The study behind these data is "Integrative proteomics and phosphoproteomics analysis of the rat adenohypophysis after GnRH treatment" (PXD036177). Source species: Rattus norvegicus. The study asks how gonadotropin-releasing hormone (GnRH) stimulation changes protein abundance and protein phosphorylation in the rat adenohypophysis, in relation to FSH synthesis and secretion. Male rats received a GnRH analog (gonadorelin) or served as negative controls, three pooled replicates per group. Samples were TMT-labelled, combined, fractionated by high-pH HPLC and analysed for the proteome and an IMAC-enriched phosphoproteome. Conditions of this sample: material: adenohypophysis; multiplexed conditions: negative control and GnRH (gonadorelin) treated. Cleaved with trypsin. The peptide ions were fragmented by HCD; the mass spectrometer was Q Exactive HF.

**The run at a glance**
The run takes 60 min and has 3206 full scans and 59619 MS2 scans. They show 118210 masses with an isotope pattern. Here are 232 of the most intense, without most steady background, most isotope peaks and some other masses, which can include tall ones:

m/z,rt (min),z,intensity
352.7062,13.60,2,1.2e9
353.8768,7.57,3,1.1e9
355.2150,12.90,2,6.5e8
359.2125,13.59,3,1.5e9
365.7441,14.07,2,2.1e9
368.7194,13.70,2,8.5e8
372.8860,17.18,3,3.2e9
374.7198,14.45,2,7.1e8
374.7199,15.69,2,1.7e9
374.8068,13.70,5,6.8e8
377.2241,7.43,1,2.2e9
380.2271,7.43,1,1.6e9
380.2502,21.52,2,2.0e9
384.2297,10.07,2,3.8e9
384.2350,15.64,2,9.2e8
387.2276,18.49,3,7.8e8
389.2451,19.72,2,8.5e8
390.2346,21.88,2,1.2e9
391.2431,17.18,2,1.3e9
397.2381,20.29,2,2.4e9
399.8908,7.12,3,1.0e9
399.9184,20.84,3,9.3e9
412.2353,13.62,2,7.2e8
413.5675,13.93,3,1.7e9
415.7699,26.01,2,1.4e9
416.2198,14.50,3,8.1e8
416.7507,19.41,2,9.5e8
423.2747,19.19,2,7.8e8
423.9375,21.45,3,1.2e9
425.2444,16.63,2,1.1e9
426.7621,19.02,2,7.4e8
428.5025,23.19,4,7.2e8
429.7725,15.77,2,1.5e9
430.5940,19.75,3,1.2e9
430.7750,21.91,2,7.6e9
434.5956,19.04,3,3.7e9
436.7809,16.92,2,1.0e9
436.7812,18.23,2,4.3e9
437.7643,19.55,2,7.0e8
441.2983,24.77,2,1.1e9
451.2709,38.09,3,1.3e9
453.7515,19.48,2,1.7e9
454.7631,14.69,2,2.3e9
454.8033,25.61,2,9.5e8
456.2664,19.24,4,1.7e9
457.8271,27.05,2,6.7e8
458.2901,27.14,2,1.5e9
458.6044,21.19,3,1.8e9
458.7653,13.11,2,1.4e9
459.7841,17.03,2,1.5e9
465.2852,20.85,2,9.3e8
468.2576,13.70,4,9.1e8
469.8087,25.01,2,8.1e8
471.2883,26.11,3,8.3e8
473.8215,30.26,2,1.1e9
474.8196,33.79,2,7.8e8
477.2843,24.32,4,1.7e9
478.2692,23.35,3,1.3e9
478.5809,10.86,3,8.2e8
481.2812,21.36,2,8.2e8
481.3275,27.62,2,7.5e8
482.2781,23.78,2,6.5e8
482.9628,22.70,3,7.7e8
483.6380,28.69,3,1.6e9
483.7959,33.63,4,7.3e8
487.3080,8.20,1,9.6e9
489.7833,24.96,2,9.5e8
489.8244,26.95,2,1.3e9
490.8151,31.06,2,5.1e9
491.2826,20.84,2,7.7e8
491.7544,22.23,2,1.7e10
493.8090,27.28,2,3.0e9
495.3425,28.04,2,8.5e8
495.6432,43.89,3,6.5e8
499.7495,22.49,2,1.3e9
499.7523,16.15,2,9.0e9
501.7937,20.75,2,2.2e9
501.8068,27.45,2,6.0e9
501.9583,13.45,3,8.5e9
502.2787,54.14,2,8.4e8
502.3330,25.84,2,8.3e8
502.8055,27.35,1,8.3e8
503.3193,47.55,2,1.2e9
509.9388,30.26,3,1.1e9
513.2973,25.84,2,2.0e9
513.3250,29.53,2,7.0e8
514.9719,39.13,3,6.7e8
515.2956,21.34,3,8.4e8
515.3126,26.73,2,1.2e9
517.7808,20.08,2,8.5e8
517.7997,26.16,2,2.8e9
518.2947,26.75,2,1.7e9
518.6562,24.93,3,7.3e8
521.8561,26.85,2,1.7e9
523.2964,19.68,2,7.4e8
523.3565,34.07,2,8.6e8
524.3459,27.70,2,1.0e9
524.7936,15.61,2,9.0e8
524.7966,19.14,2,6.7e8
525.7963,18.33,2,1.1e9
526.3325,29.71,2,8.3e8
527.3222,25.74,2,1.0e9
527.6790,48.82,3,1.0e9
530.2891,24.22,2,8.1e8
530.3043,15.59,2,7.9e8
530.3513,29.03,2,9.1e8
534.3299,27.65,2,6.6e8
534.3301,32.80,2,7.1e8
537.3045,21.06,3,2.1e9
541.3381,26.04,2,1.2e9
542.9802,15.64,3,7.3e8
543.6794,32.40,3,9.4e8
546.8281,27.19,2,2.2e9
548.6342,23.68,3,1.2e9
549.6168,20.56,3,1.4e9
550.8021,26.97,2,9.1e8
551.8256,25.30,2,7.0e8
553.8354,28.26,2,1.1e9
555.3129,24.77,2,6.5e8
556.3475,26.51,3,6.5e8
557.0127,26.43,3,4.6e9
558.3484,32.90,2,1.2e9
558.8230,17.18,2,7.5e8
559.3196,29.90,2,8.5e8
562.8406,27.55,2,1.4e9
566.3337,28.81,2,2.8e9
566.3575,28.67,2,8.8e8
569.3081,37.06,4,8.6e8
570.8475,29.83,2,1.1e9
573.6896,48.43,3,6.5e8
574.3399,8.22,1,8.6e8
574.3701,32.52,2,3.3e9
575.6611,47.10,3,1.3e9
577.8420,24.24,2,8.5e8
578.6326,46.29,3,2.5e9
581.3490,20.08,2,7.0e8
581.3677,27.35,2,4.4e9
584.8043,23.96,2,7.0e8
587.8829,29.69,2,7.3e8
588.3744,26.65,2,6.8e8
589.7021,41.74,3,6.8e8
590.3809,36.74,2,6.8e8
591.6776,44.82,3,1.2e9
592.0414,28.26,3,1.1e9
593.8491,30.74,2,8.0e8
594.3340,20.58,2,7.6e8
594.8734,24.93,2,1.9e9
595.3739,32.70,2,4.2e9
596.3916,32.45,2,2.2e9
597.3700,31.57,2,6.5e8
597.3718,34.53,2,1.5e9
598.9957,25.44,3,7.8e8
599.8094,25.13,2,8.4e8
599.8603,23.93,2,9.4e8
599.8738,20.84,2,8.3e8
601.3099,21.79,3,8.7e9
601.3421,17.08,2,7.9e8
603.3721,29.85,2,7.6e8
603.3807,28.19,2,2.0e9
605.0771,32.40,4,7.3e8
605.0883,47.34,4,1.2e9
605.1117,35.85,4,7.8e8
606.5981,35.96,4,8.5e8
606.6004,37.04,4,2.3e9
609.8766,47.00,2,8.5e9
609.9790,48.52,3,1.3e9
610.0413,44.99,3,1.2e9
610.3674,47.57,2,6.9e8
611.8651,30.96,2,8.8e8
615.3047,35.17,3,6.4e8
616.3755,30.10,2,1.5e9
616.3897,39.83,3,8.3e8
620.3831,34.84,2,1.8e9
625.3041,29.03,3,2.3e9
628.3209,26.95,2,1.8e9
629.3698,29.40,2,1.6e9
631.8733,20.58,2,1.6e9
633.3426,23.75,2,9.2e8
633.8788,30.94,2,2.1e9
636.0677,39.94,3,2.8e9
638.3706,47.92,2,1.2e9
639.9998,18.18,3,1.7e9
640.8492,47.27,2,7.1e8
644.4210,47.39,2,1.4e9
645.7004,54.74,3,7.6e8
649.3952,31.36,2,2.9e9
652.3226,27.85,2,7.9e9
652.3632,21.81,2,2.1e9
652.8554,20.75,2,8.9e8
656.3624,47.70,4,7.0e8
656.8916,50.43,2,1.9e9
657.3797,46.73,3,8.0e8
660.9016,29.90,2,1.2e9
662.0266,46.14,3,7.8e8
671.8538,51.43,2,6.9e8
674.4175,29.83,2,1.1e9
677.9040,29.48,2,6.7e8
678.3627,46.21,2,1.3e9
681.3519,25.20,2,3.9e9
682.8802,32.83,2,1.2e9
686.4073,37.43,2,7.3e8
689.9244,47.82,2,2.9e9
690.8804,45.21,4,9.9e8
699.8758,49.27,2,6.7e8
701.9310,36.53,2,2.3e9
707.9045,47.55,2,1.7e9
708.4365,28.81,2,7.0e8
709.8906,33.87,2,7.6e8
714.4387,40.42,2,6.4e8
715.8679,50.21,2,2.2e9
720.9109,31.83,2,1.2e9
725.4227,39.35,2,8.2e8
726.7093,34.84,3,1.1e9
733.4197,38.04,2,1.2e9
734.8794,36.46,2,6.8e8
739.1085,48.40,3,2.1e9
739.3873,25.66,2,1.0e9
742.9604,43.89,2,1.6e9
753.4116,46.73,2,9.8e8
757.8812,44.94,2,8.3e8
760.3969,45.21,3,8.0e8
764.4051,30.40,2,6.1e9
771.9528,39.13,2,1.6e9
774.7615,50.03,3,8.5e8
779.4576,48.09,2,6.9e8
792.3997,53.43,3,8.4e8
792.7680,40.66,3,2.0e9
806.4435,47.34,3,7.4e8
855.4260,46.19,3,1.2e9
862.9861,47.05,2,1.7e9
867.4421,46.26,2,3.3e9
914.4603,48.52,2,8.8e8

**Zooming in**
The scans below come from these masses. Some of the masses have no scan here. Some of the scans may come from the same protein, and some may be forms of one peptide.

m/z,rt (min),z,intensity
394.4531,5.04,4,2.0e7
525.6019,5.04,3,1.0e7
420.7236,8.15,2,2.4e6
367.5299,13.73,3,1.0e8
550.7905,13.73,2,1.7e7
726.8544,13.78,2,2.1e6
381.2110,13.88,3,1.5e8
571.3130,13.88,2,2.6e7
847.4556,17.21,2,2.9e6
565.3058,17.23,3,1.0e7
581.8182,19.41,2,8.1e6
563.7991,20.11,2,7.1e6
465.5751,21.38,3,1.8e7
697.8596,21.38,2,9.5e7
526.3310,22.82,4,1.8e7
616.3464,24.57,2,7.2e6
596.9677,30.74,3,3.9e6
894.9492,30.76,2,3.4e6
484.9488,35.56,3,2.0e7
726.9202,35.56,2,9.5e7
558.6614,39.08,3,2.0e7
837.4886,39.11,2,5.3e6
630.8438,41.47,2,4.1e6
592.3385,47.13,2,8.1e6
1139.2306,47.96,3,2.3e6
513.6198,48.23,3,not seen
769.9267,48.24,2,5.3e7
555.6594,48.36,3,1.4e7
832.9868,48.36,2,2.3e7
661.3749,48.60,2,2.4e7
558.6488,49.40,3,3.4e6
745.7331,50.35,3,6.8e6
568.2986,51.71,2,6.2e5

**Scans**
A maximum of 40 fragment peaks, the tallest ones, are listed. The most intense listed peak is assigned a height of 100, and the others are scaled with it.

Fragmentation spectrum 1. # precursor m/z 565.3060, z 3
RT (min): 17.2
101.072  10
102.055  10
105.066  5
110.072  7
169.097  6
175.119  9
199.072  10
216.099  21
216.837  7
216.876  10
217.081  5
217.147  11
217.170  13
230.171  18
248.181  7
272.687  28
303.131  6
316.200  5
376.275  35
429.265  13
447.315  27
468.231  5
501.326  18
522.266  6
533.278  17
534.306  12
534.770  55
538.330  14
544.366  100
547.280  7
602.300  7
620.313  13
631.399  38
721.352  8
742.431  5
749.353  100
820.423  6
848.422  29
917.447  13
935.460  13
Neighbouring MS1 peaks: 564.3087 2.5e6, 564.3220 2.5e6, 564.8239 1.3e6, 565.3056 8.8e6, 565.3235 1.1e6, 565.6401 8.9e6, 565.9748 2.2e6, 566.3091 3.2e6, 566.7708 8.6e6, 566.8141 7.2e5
ID: (+229.16)-STDSEVSQSPAK(+229.16)
Probability: 0.99
Ions assigned:
ion	m/z
imm Q	101.07
imm E	102.06
int. PA	169.10
int. TD-H2O	199.07
int. SQ	216.10
int. TD	217.08
whole tag	230.17
y3 2+	272.69
int. SQS	303.13
y4 2+	316.20
y1	376.28
y2	447.32
b3	533.28
y3	544.37
b4-H2O	602.30
b4	620.31
y4	631.40
y5-NH3	742.43
b5	749.35
a6	820.42
b6	848.42
b7-H2O	917.45
b7	935.46

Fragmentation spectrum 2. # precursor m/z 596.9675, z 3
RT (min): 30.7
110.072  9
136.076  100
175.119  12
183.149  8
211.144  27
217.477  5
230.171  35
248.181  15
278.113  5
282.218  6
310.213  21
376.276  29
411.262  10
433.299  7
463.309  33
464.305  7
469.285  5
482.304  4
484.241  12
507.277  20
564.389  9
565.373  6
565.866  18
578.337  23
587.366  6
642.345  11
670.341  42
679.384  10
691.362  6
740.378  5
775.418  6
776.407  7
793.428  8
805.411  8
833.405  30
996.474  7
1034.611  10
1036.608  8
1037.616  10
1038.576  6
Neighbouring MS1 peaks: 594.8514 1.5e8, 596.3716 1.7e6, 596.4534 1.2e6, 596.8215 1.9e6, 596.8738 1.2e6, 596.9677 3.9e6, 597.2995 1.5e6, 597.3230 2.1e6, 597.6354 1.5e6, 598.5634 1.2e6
ID: (+229.16)-YNYYYNTDSK(+229.16)
Probability: 0.99
Ions assigned:
ion	m/z
imm Y	136.08
whole tag	230.17
int. NY	278.11
y1	376.28
y2	463.31
b2	507.28
y3	578.34
a3	642.35
b3	670.34
y4	679.38
y5-H2O	775.42
y5-NH3	776.41
y5	793.43
a4	805.41
b4	833.41
b5	996.47

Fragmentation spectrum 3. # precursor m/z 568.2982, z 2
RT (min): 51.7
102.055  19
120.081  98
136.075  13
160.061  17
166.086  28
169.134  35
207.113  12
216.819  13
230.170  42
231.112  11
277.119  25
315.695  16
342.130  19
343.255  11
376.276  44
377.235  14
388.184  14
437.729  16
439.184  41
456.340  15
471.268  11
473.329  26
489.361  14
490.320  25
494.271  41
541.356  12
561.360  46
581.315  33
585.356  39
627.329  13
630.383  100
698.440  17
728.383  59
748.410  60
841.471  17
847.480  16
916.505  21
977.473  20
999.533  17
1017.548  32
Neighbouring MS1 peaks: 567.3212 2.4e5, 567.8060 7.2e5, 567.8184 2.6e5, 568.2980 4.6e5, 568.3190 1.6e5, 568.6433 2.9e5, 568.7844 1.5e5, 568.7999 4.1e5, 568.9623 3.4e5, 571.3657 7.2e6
ID: (+229.16)-TSYFIEF
Probability: 0.95
Ions assigned:
ion	m/z
imm E	102.06
imm F	120.08
imm Y	136.08
y1	166.09
whole tag	230.17
y2-H2O	277.12
b3	581.32
b4	728.38
b5	841.47

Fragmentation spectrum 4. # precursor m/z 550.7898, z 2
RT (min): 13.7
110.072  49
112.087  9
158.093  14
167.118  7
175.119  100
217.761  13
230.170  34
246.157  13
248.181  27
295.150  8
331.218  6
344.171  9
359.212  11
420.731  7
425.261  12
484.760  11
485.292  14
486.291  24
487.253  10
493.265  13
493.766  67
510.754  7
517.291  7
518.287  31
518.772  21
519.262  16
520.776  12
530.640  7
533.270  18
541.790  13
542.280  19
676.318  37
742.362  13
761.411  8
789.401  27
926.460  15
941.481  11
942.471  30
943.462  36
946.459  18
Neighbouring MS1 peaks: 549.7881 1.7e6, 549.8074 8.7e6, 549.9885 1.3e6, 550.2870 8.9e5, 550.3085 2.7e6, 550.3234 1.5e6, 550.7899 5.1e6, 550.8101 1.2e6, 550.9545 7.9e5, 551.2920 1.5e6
ID: (+229.16)-EMGEIHR
Probability: 0.95
Ions assigned:
ion	m/z
imm H	110.07
imm R-NH3	112.09
y1-NH3	158.09
y1	175.12
whole tag	230.17
y2-NH3	295.15
a1	331.22
b1	359.21
y3	425.26
prec-NH3 2+	542.28
b4	676.32
y6	742.36
a5	761.41
b5	789.40
b6	926.46

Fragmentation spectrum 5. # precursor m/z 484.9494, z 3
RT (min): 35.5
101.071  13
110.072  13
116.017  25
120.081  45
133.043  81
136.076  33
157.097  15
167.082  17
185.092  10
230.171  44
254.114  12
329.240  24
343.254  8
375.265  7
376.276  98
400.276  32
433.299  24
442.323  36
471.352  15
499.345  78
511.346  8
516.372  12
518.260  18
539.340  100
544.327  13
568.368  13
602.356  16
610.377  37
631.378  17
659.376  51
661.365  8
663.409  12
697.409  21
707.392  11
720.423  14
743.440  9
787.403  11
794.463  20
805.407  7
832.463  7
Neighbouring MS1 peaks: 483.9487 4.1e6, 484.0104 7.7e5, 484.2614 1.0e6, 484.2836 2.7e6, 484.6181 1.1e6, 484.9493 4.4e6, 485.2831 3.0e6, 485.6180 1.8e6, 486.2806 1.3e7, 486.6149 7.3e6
ID: (+229.16)-IGVC(+57.02)PSAYK(+229.16)
Probability: 0.99
Ions assigned:
ion	m/z
imm C(cam)	133.04
imm Y	136.08
int. GV	157.10
int. PS-H2O	167.08
int. PS	185.09
whole tag	230.17
b1	343.25
y1	376.28
b2	400.28
a3	471.35
b3	499.35
y2	539.34
y3	610.38
a4	631.38
b4	659.38
y4	697.41
y5	794.46

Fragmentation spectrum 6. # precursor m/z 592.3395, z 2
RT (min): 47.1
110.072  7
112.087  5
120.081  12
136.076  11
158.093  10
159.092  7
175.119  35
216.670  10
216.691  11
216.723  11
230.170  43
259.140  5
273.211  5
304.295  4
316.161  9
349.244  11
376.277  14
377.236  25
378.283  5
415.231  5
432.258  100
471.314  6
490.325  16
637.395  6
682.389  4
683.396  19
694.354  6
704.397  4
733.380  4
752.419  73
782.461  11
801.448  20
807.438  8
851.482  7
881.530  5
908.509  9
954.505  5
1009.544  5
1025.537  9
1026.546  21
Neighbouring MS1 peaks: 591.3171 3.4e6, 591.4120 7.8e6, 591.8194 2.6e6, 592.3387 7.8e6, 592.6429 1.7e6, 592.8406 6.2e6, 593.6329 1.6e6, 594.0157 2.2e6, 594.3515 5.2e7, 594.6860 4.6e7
ID: (+229.16)-FIFDVGTR
Probability: 0.99
Ions assigned:
ion	m/z
imm R-NH3	112.09
imm F	120.08
y1-NH3	158.09
y1	175.12
whole tag	230.17
y2-NH3	259.14
y3-NH3	316.16
a1	349.24
b1	377.24
y4-NH3	415.23
y4	432.26
b2	490.33
b3	637.40
y6	694.35
b4	752.42
y7	807.44
b5	851.48
b6	908.51

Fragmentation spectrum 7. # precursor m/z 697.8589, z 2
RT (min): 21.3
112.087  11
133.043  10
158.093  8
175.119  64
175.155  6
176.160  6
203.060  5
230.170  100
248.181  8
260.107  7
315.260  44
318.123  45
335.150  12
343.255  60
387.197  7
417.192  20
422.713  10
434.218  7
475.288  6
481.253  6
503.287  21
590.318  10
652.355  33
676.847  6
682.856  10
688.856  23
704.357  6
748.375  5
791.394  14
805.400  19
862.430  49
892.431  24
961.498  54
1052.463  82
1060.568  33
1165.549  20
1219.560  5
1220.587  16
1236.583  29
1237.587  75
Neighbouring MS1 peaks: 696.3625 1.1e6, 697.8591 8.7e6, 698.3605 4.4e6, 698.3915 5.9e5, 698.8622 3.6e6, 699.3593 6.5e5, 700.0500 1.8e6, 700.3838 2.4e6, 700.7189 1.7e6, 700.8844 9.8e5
ID: (+229.16)-IC(+57.02)SGGSAVVC(+57.02)R
Probability: 0.99
Ions assigned:
ion	m/z
imm R-NH3	112.09
imm C(cam)	133.04
y1-NH3	158.09
y1	175.12
whole tag	230.17
int. VC(+57.02)	260.11
a1	315.26
y2-NH3	318.12
y2	335.15
b1	343.26
y3-NH3	417.19
y3	434.22
a2	475.29
b2	503.29
b3	590.32
prec-H2O 2+	688.86
b5	704.36
y7	748.38
b6	791.39
y8	805.40
b7	862.43
y9	892.43
b8	961.50
y10	1052.46
b9	1060.57
b10	1220.59

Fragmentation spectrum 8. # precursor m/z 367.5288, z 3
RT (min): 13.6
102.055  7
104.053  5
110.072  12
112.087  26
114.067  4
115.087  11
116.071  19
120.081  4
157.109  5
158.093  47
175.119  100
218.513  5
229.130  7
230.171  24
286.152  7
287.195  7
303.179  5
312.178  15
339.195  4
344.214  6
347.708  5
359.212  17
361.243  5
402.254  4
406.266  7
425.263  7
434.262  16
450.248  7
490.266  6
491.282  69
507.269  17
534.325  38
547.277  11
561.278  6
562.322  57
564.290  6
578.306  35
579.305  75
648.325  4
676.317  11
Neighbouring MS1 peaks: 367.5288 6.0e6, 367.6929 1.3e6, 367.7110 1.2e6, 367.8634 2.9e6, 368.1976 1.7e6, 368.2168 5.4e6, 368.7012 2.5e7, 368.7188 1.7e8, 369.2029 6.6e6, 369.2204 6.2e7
The same neutral mass as scan 4, in a different charge state and at about the same time. Recurring here: scan 4's b1, b4, y1 and y3.
ID: (+229.16)-EMGEIHR
Probability: 0.99
Ions assigned:
ion	m/z
imm E	102.06
imm M	104.05
imm H	110.07
imm R-NH3	112.09
y1-H2O	157.11
y1-NH3	158.09
y1	175.12
whole tag	230.17
y2	312.18
b1	359.21
y3	425.26
b3	547.28
a4	648.33
b4	676.32

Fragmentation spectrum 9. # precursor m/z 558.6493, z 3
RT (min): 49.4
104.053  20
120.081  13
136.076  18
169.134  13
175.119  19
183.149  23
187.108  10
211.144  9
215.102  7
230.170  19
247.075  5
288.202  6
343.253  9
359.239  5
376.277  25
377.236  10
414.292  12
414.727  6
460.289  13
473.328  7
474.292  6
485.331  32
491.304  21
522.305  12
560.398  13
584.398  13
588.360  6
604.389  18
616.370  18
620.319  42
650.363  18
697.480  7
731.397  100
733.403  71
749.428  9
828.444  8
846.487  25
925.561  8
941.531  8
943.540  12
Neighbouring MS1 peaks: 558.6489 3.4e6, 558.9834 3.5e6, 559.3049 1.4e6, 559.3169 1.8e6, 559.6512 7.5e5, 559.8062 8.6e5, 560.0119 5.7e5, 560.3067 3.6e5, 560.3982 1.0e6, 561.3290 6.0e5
ID: (+229.16)-IAAMDPIIC(+57.02)TALR
Probability: 0.99
Ions assigned:
ion	m/z
imm M	104.05
y1	175.12
int. PI-CO	183.15
int. PI	211.14
whole tag	230.17
int. MD	247.08
y2	288.20
b1	343.25
y3	359.24
b2	414.29
y4	460.29
b3	485.33
b4	616.37
y5	620.32
b5	731.40
y6	733.40
b6	828.44
y7	846.49
b7	941.53
y8	943.54

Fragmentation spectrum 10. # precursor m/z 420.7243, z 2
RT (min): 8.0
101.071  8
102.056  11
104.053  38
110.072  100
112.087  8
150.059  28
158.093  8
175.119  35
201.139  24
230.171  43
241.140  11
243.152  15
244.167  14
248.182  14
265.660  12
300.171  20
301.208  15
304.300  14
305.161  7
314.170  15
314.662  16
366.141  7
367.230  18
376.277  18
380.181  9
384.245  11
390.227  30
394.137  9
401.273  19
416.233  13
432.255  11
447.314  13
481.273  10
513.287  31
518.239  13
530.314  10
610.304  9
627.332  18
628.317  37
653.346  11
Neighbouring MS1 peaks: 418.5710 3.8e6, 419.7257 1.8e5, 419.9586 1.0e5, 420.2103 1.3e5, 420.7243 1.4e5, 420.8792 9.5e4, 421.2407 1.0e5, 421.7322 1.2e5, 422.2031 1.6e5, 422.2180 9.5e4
ID: no confident match

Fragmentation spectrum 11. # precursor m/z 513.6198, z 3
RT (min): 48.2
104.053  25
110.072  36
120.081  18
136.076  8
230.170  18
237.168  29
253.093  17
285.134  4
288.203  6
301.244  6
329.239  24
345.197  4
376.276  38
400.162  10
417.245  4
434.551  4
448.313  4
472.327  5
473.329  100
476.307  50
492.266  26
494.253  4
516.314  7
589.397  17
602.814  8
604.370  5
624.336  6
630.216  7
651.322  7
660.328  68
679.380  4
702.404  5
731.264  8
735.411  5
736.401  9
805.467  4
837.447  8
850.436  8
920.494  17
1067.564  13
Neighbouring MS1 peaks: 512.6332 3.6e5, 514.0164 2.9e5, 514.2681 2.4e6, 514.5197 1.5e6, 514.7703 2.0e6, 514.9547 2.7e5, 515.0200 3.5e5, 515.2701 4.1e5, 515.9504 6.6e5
ID: (+229.16)-DFPLTGYVELR
Probability: 0.99
Ions assigned:
ion	m/z
imm F	120.08
imm Y	136.08
whole tag	230.17
y2	288.20
b1	345.20
y3	417.25
b2	492.27
y4	516.31
y5	679.38
b4	702.40
y6	736.40
y7	837.45
Probably co-isolated: (+229.16)-VFITDDFHDMMPK(+229.16) [z=4] - y1 376.28, y2 473.33, b2 476.31, y3 604.37, y4 735.41, b5 805.47, y5 850.44, b6 920.49, b7 1067.56

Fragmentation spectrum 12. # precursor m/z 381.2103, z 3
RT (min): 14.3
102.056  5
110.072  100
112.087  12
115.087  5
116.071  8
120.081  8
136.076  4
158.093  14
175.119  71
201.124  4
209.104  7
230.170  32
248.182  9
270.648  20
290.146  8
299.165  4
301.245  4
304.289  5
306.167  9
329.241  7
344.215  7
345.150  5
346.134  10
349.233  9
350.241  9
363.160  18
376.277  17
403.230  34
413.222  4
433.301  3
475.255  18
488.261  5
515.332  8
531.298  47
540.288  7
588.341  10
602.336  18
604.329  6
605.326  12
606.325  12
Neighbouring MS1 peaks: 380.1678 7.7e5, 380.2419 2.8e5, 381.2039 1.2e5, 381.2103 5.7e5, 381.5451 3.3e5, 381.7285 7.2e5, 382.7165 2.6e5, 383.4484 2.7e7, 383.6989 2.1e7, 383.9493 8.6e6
ID: (+229.16)-VSDAHLDR
Probability: 0.99
Ions assigned:
ion	m/z
imm H	110.07
imm R-NH3	112.09
y1-NH3	158.09
y1	175.12
int. AH	209.10
whole tag	230.17
y4 2+	270.65
y2	290.15
a1	301.25
y5 2+	306.17
b1	329.24
y3	403.23
b7-H2O 2+	475.26
b3	531.30
y4	540.29
b4	602.34

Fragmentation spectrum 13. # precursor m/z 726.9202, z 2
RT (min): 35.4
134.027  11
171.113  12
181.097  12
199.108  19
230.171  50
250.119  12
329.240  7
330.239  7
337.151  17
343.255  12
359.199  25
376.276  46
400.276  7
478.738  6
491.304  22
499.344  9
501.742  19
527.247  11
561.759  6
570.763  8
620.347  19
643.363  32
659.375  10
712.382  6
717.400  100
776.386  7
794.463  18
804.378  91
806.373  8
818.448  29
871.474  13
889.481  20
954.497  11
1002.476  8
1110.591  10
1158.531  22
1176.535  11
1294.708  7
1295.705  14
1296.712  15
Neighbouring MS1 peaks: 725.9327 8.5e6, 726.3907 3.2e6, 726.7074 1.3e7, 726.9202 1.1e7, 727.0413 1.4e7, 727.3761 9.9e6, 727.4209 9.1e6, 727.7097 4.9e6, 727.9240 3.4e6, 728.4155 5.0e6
Same neutral mass as scan 5, at another charge and at about the same time. Recurring here: scan 5's b1, b2, b3, b4, y1 and y5.
ID: (+229.16)-IGVC(+57.02)PSAYK(+229.16)
Probability: 0.99
Ions assigned:
ion	m/z
whole tag	230.17
b1	343.26
y1	376.28
b2	400.28
b3	499.34
b4	659.38
y5	794.46
y6	954.50
y8	1110.59

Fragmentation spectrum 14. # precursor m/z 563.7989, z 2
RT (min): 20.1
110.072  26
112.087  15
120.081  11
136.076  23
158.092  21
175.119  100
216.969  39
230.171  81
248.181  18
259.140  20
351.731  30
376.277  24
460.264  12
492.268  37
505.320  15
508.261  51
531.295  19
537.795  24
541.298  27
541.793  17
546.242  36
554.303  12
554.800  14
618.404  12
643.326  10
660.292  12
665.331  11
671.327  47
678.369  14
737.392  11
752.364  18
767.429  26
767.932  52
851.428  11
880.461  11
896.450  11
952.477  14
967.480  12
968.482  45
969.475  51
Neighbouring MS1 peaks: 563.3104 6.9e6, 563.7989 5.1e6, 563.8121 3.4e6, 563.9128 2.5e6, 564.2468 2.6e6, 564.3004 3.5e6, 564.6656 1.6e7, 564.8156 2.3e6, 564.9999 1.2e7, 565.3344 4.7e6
ID: (+229.16)-C(+57.02)FQSVTR
Probability: 0.95
Ions assigned:
ion	m/z
imm R-NH3	112.09
imm F	120.08
y1-NH3	158.09
y1	175.12
whole tag	230.17
y2-NH3	259.14
prec-H2O 2+	554.80
b3	665.33
y6	737.39
b4	752.36
b5	851.43
b6	952.48

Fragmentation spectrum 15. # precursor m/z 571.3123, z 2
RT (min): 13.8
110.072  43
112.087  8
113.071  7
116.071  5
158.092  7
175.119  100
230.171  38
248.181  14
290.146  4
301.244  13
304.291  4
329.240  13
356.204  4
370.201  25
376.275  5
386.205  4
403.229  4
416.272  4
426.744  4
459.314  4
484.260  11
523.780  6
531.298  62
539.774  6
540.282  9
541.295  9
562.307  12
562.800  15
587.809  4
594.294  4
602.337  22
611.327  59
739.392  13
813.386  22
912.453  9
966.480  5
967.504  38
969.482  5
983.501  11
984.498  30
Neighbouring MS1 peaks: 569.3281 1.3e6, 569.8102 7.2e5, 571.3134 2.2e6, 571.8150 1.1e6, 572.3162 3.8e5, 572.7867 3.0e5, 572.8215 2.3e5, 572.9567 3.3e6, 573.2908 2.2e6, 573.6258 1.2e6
Same neutral mass as scan 12, at another charge and at about the same time. Recurring here: that scan's b1, b3, b4, y1, y2 and y3.
ID: (+229.16)-VSDAHLDR
Probability: 0.99
Ions assigned:
ion	m/z
imm H	110.07
imm R-NH3	112.09
y1-NH3	158.09
y1	175.12
whole tag	230.17
y2	290.15
a1	301.24
b1	329.24
b5 2+	370.20
y3-NH3	386.21
y3	403.23
b2	416.27
b6 2+	426.74
b7 2+	484.26
b3	531.30
prec-H2O 2+	562.31
prec-NH3 2+	562.80
y5-NH3	594.29
b4	602.34
y5	611.33
b5	739.39
y7	813.39
b7	967.50

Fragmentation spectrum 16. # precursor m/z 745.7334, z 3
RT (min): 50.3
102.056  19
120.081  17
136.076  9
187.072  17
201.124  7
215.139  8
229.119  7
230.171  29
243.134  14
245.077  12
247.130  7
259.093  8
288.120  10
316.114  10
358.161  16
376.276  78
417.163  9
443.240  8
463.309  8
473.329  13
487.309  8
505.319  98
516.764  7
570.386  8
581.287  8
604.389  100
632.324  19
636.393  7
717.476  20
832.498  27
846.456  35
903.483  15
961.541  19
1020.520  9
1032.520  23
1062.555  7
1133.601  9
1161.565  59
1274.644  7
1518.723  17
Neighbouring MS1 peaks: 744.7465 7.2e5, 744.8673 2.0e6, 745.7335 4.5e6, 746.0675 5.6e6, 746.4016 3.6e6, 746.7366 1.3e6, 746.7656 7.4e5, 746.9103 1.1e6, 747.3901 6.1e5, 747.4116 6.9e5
ID: (+229.16)-ESWLTGEEIEDIVEK(+229.16)
Probability: 0.99
Ions assigned:
ion	m/z
imm E	102.06
int. GE	187.07
int. DI-CO	201.12
int. LT	215.14
int. DI	229.12
whole tag	230.17
int. EI	243.13
int. ED	245.08
int. EE	259.09
int. TGE	288.12
int. GEE	316.11
int. IED	358.16
y1	376.28
int. TGEE	417.16
y2-H2O	487.31
y2	505.32
y3	604.39
b3	632.32
y4	717.48
y5	832.50
b5	846.46
b6	903.48
y6	961.54
b7	1032.52
b8	1161.57
b9	1274.64
b11	1518.72

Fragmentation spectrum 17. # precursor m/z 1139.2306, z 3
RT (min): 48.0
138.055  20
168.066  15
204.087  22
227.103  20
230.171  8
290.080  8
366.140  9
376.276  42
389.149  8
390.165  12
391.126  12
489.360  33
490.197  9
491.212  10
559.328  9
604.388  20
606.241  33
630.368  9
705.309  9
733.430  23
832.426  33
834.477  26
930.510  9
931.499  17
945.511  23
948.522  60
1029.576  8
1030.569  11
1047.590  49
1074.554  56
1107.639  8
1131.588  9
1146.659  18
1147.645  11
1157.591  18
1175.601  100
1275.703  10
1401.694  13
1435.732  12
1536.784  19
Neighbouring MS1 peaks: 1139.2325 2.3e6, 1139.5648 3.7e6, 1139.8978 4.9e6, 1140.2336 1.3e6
ID: (+229.16)-SIEASDLETPEYTDVTC(+57.02)EVVNTEDLK(+229.16)
Probability: 0.99
Ions assigned:
ion	m/z
int. PE	227.10
whole tag	230.17
int. C(+57.02)E	290.08
y1	376.28
int. C(+57.02)EV	389.15
int. PEY	390.17
int. TC(+57.02)E	391.13
y2	489.36
int. VTC(+57.02)E	490.20
int. TPEY	491.21
b3	559.33
y3	604.39
int. PEYTD	606.24
b4	630.37
int. PEYTDV	705.31
y4	733.43
b6	832.43
y5	834.48
y6-H2O	930.51
y6-NH3	931.50
b7	945.51
y6	948.52
y7-H2O	1029.58
y7-NH3	1030.57
y7	1047.59
b8	1074.55
y8	1146.66
b9-H2O	1157.59
b9	1175.60
y9	1275.70
b11	1401.69
y10	1435.73
y11	1536.78

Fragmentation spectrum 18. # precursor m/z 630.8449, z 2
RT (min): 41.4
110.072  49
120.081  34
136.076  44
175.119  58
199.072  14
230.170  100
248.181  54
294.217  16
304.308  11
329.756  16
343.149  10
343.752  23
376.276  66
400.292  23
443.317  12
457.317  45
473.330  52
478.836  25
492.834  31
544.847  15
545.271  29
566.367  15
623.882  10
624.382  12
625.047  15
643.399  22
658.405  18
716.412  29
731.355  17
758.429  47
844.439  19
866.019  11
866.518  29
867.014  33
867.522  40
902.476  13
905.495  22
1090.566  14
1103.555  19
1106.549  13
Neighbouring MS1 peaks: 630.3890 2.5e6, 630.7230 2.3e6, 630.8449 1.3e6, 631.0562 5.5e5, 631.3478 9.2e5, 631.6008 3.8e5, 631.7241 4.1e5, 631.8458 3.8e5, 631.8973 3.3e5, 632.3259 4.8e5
ID: (+229.16)-EADWILER
Probability: 0.90
Ions assigned:
ion	m/z
y1	175.12
whole tag	230.17
b3	545.27
y5	716.41
b4	731.36
b5	844.44
y7	902.48

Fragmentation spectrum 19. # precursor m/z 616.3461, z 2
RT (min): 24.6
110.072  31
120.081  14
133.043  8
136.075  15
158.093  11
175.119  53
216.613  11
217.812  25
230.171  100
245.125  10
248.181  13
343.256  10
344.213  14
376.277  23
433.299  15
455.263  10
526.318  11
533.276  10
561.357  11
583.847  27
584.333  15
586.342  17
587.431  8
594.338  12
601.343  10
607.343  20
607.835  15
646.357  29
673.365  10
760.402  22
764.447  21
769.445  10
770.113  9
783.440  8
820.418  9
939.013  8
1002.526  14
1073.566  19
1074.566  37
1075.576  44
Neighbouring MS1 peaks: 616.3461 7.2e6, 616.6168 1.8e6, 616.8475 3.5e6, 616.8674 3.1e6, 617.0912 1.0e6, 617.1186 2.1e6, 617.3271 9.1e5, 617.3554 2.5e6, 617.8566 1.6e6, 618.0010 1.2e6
ID: (+229.16)-NLESSPLSR
Probability: 0.99
Ions assigned:
ion	m/z
y1-NH3	158.09
y1	175.12
whole tag	230.17
y2-NH3	245.13
b1	344.21
y4-NH3	455.26
b3	586.34
prec-H2O 2+	607.34
prec-NH3 2+	607.84
y6	646.36
b4	673.37
b5	760.40

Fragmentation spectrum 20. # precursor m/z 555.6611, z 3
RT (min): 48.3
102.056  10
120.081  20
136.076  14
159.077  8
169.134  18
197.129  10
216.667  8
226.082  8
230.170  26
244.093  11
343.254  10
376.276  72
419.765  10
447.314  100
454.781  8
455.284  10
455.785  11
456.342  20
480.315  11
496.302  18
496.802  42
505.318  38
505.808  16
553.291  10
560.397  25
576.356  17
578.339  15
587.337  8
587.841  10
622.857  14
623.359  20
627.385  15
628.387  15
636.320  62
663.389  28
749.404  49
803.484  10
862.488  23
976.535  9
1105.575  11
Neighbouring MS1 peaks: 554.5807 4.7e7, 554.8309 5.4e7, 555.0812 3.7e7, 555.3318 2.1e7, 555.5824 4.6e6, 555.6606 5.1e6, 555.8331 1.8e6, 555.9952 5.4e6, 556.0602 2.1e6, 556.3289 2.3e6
ID: (+229.16)-YQDILNEIAK(+229.16)
Probability: 0.99
Ions assigned:
ion	m/z
imm E	102.06
imm Y	136.08
whole tag	230.17
int. QD	244.09
y1	376.28
y2	447.31
y3	560.40
b3	636.32
b4	749.40
y5	803.48
b5	862.49
b6	976.54
b7	1105.58

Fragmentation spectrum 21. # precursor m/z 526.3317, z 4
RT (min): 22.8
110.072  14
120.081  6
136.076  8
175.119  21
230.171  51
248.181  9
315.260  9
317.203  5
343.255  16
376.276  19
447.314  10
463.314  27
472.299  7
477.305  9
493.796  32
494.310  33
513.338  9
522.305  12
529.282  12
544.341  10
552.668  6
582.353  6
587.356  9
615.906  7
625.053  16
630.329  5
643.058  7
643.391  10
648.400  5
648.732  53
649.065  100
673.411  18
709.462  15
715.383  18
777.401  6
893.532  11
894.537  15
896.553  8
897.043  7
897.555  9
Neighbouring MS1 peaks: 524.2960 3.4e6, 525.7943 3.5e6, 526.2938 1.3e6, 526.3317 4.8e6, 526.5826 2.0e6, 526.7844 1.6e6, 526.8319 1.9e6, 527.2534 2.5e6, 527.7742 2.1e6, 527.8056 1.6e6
ID: (+229.16)-LEAGDK(+229.16)K(+229.16)PEAK(+229.16)
Probability: 0.99
Ions assigned:
ion	m/z
whole tag	230.17
a1	315.26
b1	343.26
y1	376.28
y2	447.31
y6 3+	463.31
b2	472.30
b7 3+	477.31
y9 3+	544.34
b9 3+	552.67
y10 3+	587.36
y4	673.41
b5	715.38

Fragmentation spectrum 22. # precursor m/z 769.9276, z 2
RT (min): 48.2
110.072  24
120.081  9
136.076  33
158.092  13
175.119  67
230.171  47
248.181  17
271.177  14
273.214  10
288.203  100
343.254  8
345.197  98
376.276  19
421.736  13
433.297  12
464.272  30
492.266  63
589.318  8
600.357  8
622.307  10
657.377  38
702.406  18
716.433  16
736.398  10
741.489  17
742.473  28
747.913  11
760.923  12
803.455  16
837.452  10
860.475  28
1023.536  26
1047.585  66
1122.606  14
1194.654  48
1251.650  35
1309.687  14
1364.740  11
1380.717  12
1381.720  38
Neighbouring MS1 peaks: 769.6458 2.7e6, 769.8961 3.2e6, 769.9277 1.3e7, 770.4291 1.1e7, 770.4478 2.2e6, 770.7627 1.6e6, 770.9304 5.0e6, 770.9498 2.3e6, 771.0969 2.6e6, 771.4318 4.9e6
Same neutral mass as scan 11, in a different charge state and at about the same time. The peaks in common include scan 11's b1, b2, b4, y2, y6 and y7.
ID: (+229.16)-DFPLTGYVELR
Probability: 0.99
Ions assigned:
ion	m/z
imm F	120.08
imm Y	136.08
y1-NH3	158.09
y1	175.12
whole tag	230.17
y2-NH3	271.18
y2	288.20
b1	345.20
a2	464.27
b2	492.27
b3	589.32
b4	702.41
y6	736.40
prec-H2O 2+	760.92
b5	803.46
y7	837.45
b6	860.48
b7	1023.54
y9	1047.59
b8	1122.61
y10	1194.65
b9	1251.65
b10	1364.74

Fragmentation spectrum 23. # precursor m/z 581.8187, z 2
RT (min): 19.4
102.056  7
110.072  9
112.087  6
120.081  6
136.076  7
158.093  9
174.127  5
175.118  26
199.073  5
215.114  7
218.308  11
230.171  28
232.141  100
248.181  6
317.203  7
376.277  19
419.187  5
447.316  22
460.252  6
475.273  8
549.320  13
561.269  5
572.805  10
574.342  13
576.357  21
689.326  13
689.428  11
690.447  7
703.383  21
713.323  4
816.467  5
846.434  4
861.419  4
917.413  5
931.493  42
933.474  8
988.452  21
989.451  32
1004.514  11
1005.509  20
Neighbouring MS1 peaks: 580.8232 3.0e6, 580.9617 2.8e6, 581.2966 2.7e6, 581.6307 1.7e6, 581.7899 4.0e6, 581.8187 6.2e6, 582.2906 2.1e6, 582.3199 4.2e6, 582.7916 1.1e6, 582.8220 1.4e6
ID: (+229.16)-SSAVELDGR
Probability: 0.99
Ions assigned:
ion	m/z
imm E	102.06
imm R-NH3	112.09
y1-NH3	158.09
y1	175.12
y2-NH3	215.11
whole tag	230.17
y2	232.14
b1	317.20
y4	460.25
b3	475.27
b4	574.34
b5	703.38
b6	816.47
y8	846.43
b7	931.49

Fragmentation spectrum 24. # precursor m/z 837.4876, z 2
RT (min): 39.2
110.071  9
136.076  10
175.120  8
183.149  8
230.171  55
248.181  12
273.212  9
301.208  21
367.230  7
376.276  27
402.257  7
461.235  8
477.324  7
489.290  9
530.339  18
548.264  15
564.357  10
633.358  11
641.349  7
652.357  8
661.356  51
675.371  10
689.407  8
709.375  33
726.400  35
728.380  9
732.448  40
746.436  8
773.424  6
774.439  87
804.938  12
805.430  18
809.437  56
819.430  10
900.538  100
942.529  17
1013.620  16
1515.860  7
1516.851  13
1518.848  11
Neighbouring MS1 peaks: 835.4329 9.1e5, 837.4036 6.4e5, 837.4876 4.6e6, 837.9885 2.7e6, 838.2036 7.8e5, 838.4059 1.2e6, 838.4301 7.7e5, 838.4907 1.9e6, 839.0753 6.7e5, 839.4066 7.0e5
ID: (+229.16)-AC(+57.02)SLLPAPASTK(+229.16)
Probability: 0.99
Ions assigned:
ion	m/z
whole tag	230.17
a1	273.21
b1	301.21
y1	376.28
b2	461.24
y2	477.32
y3	564.36
a4	633.36
b4	661.36
y5	732.45
b5	774.44
y7	900.54
b7	942.53
y8	1013.62

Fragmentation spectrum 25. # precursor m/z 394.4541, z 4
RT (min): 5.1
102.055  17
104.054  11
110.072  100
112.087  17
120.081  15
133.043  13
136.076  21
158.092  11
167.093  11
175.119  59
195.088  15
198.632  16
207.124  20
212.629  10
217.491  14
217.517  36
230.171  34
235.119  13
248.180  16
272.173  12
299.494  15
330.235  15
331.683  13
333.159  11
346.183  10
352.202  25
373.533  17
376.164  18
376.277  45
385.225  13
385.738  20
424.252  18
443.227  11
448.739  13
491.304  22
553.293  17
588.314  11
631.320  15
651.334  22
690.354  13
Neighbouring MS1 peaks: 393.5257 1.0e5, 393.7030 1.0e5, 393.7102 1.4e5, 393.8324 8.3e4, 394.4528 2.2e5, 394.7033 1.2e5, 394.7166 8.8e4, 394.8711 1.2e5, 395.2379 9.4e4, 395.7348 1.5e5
ID: (+229.16)-GHEHPHC(+57.02)DK(+229.16)
Probability: 0.99
Ions assigned:
ion	m/z
imm E	102.06
imm H	110.07
imm C(cam)	133.04
b2 2+	212.63
whole tag	230.17
y1	376.28
b2	424.25
y5 2+	443.23
y2	491.30
b3	553.29
y3	651.33
b4	690.35

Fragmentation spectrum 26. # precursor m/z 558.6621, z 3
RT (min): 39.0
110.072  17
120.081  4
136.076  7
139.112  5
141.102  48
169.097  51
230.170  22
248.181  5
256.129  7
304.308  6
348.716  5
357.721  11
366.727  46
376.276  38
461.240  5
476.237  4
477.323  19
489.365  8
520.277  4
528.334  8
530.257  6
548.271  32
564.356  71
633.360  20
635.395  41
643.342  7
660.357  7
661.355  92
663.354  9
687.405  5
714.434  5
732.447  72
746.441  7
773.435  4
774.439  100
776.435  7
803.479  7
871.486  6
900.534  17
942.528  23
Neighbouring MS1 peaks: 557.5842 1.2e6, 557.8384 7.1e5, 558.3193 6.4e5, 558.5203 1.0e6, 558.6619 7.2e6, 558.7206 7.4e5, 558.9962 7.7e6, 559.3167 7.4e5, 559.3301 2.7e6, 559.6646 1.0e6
The same neutral mass as scan 24, at another charge and at about the same time. The peaks in common include that scan's b4, b5, b7, y1, y2, y3, y5 and y7.
ID: (+229.16)-AC(+57.02)SLLPAPASTK(+229.16)
Probability: 0.99
Ions assigned:
ion	m/z
int. PA-CO	141.10
int. PA	169.10
whole tag	230.17
int. PAS	256.13
y5-H2O 2+	357.72
y5 2+	366.73
y1	376.28
b2	461.24
y2	477.32
a3	520.28
b3-H2O	530.26
b3	548.27
y3	564.36
a4	633.36
y4	635.40
b4-H2O	643.34
b4	661.36
y5-H2O	714.43
y5	732.45
a5	746.44
b5	774.44
y6	803.48
b6	871.49
y7	900.53
b7	942.53

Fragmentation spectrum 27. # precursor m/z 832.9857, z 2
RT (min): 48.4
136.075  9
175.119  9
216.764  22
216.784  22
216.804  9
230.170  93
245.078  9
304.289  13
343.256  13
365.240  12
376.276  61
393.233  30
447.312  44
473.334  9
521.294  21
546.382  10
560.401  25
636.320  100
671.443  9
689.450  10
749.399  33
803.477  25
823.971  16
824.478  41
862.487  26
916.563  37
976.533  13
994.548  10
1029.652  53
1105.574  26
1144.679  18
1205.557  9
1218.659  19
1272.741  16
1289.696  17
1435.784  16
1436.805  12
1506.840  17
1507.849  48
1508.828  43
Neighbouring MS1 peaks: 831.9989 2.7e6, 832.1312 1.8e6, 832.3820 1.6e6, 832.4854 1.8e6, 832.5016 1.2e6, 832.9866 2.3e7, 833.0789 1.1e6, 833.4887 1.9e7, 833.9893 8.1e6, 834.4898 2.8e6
Same neutral mass as scan 20, in a different charge state and at about the same time. Recurring here: that scan's b4, b5, b6, b7, y1, y2, y3 and y5.
ID: (+229.16)-YQDILNEIAK(+229.16)
Probability: 0.99
Ions assigned:
ion	m/z
imm Y	136.08
whole tag	230.17
a1	365.24
y1	376.28
b1	393.23
y2	447.31
b2	521.29
y3	560.40
b3	636.32
y4	689.45
b4	749.40
y5	803.48
prec-H2O 2+	823.97
prec-NH3 2+	824.48
b5	862.49
y6	916.56
b6	976.53
y7	1029.65
b7	1105.57
y8	1144.68
b8	1218.66
y9	1272.74
b9	1289.70

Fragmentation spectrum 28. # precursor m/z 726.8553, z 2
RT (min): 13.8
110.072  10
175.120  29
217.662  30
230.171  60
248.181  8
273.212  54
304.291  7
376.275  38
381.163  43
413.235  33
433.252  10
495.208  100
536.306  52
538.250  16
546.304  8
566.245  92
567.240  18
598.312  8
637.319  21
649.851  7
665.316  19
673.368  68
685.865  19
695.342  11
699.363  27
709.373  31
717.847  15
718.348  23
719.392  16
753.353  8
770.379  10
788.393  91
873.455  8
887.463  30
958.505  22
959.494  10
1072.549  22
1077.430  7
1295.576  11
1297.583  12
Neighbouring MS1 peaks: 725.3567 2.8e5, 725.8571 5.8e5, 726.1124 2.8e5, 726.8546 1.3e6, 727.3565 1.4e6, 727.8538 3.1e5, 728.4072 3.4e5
ID: (+229.16)-C(+47.98)NAVDHC(+57.02)K(+229.16)
Probability: 0.90
Ions assigned:
ion	m/z
imm H	110.07
whole tag	230.17
y1	376.28
b1	381.16
b2	495.21
y2	536.31
a3	538.25
b3	566.25
a4	637.32
b4	665.32
y3	673.37
prec-H2O 2+	717.85
prec-NH3 2+	718.35
y4-H2O	770.38
y4	788.39
y5	887.46
y6	958.51
y7	1072.55
b7	1077.43

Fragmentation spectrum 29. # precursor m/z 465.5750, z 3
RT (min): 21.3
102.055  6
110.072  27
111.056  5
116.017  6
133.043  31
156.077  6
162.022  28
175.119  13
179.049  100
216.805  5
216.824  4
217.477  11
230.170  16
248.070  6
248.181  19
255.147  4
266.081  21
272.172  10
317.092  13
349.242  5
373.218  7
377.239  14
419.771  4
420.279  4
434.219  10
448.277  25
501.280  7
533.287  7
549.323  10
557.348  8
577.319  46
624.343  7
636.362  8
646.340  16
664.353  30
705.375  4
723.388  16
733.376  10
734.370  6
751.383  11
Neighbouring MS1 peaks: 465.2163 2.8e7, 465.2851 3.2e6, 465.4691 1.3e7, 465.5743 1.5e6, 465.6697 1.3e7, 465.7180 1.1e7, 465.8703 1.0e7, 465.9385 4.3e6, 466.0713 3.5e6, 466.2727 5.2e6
ID: (+229.16)-IC(+57.02)SGGSAVVC(+57.02)R
Probability: 0.80
Ions assigned:
ion	m/z
imm C(cam)	133.04
y1	175.12
whole tag	230.17
y3	434.22
y4	533.29

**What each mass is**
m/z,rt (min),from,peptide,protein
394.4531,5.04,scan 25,(+229.16)-GHEHPHC(+57.02)DK(+229.16),Hrg
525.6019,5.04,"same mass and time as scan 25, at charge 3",(+229.16)-GHEHPHC(+57.02)DK(+229.16),Hrg
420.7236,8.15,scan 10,unknown,-
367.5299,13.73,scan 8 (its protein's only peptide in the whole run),(+229.16)-EMGEIHR,Epcam (rests on one peptide)
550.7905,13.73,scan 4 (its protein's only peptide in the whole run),(+229.16)-EMGEIHR,Epcam (rests on one peptide)
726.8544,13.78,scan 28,(+229.16)-C(+47.98)NAVDHC(+57.02)K(+229.16),Psap
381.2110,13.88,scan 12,(+229.16)-VSDAHLDR,Hrg
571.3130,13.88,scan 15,(+229.16)-VSDAHLDR,Hrg
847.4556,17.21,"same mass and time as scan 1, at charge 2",(+229.16)-STDSEVSQSPAK(+229.16),Cnot3
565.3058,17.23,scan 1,(+229.16)-STDSEVSQSPAK(+229.16),Cnot3
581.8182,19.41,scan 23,(+229.16)-SSAVELDGR,Mpdz
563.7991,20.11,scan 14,(+229.16)-C(+57.02)FQSVTR,Pank4
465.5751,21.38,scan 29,(+229.16)-IC(+57.02)SGGSAVVC(+57.02)R (uncertain),"Psap, if the peptide is right"
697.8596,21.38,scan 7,(+229.16)-IC(+57.02)SGGSAVVC(+57.02)R,Psap
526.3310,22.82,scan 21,(+229.16)-LEAGDK(+229.16)K(+229.16)PEAK(+229.16),Ndufs3
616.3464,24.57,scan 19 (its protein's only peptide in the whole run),(+229.16)-NLESSPLSR,Abca1 (rests on one peptide)
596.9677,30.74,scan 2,(+229.16)-YNYYYNTDSK(+229.16),Iqgap2
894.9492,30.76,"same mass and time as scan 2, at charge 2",(+229.16)-YNYYYNTDSK(+229.16),Iqgap2
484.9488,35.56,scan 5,(+229.16)-IGVC(+57.02)PSAYK(+229.16),Psap
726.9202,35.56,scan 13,(+229.16)-IGVC(+57.02)PSAYK(+229.16),Psap
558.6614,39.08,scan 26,(+229.16)-AC(+57.02)SLLPAPASTK(+229.16),Psap
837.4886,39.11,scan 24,(+229.16)-AC(+57.02)SLLPAPASTK(+229.16),Psap
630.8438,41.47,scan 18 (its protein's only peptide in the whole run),(+229.16)-EADWILER,Alkbh3 (rests on one peptide)
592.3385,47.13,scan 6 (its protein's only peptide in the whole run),(+229.16)-FIFDVGTR,Ccnk (rests on one peptide)
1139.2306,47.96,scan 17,(+229.16)-SIEASDLETPEYTDVTC(+57.02)EVVNTEDLK(+229.16),a variant or close relative of Hrg
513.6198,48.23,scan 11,(+229.16)-DFPLTGYVELR,Ndufs3
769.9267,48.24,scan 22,(+229.16)-DFPLTGYVELR,Ndufs3
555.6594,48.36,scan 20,(+229.16)-YQDILNEIAK(+229.16),Iqgap2
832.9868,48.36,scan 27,(+229.16)-YQDILNEIAK(+229.16),Iqgap2
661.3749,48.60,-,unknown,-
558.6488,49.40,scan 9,(+229.16)-IAAMDPIIC(+57.02)TALR,Pank4
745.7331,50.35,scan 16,(+229.16)-ESWLTGEEIEDIVEK(+229.16),Iqgap2
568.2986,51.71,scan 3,(+229.16)-TSYFIEF,Hrg

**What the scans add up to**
- Scans 2, 16, 20 and 27: 3 peptides of IQ motif containing GTPase activating protein 2 (Iqgap2, A0A8I6AM38). These scans cover residues 609-618, 632-646 and 1393-1402 of its 1575 residues.
- Scans 3, 12, 15, 17 and 25: 4 peptides of Histidine-rich glycoprotein (Hrg, Q99PS8) or of its close relatives.
- Scans 5, 7, 13, 24, 26 and 28: 4 peptides of Prosaposin (Psap, P10960). These scans cover residues 24-34, 344-355, 509-517 and 542-549 of its 554 residues. Scan 29 may belong here too.
- Scans 9 and 14: 2 peptides of 4'-phosphopantetheine phosphatase (Pank4, Q923S8). These scans cover residues 537-543 and 672-684 of its 773 residues.
- Scans 11, 21 and 22: 2 peptides of NADH dehydrogenase [ubiquinone] iron-sulfur protein 3, mitochondrial (Ndufs3, D3ZG43). These scans cover residues 282-292 and 335-345 of its 345 residues.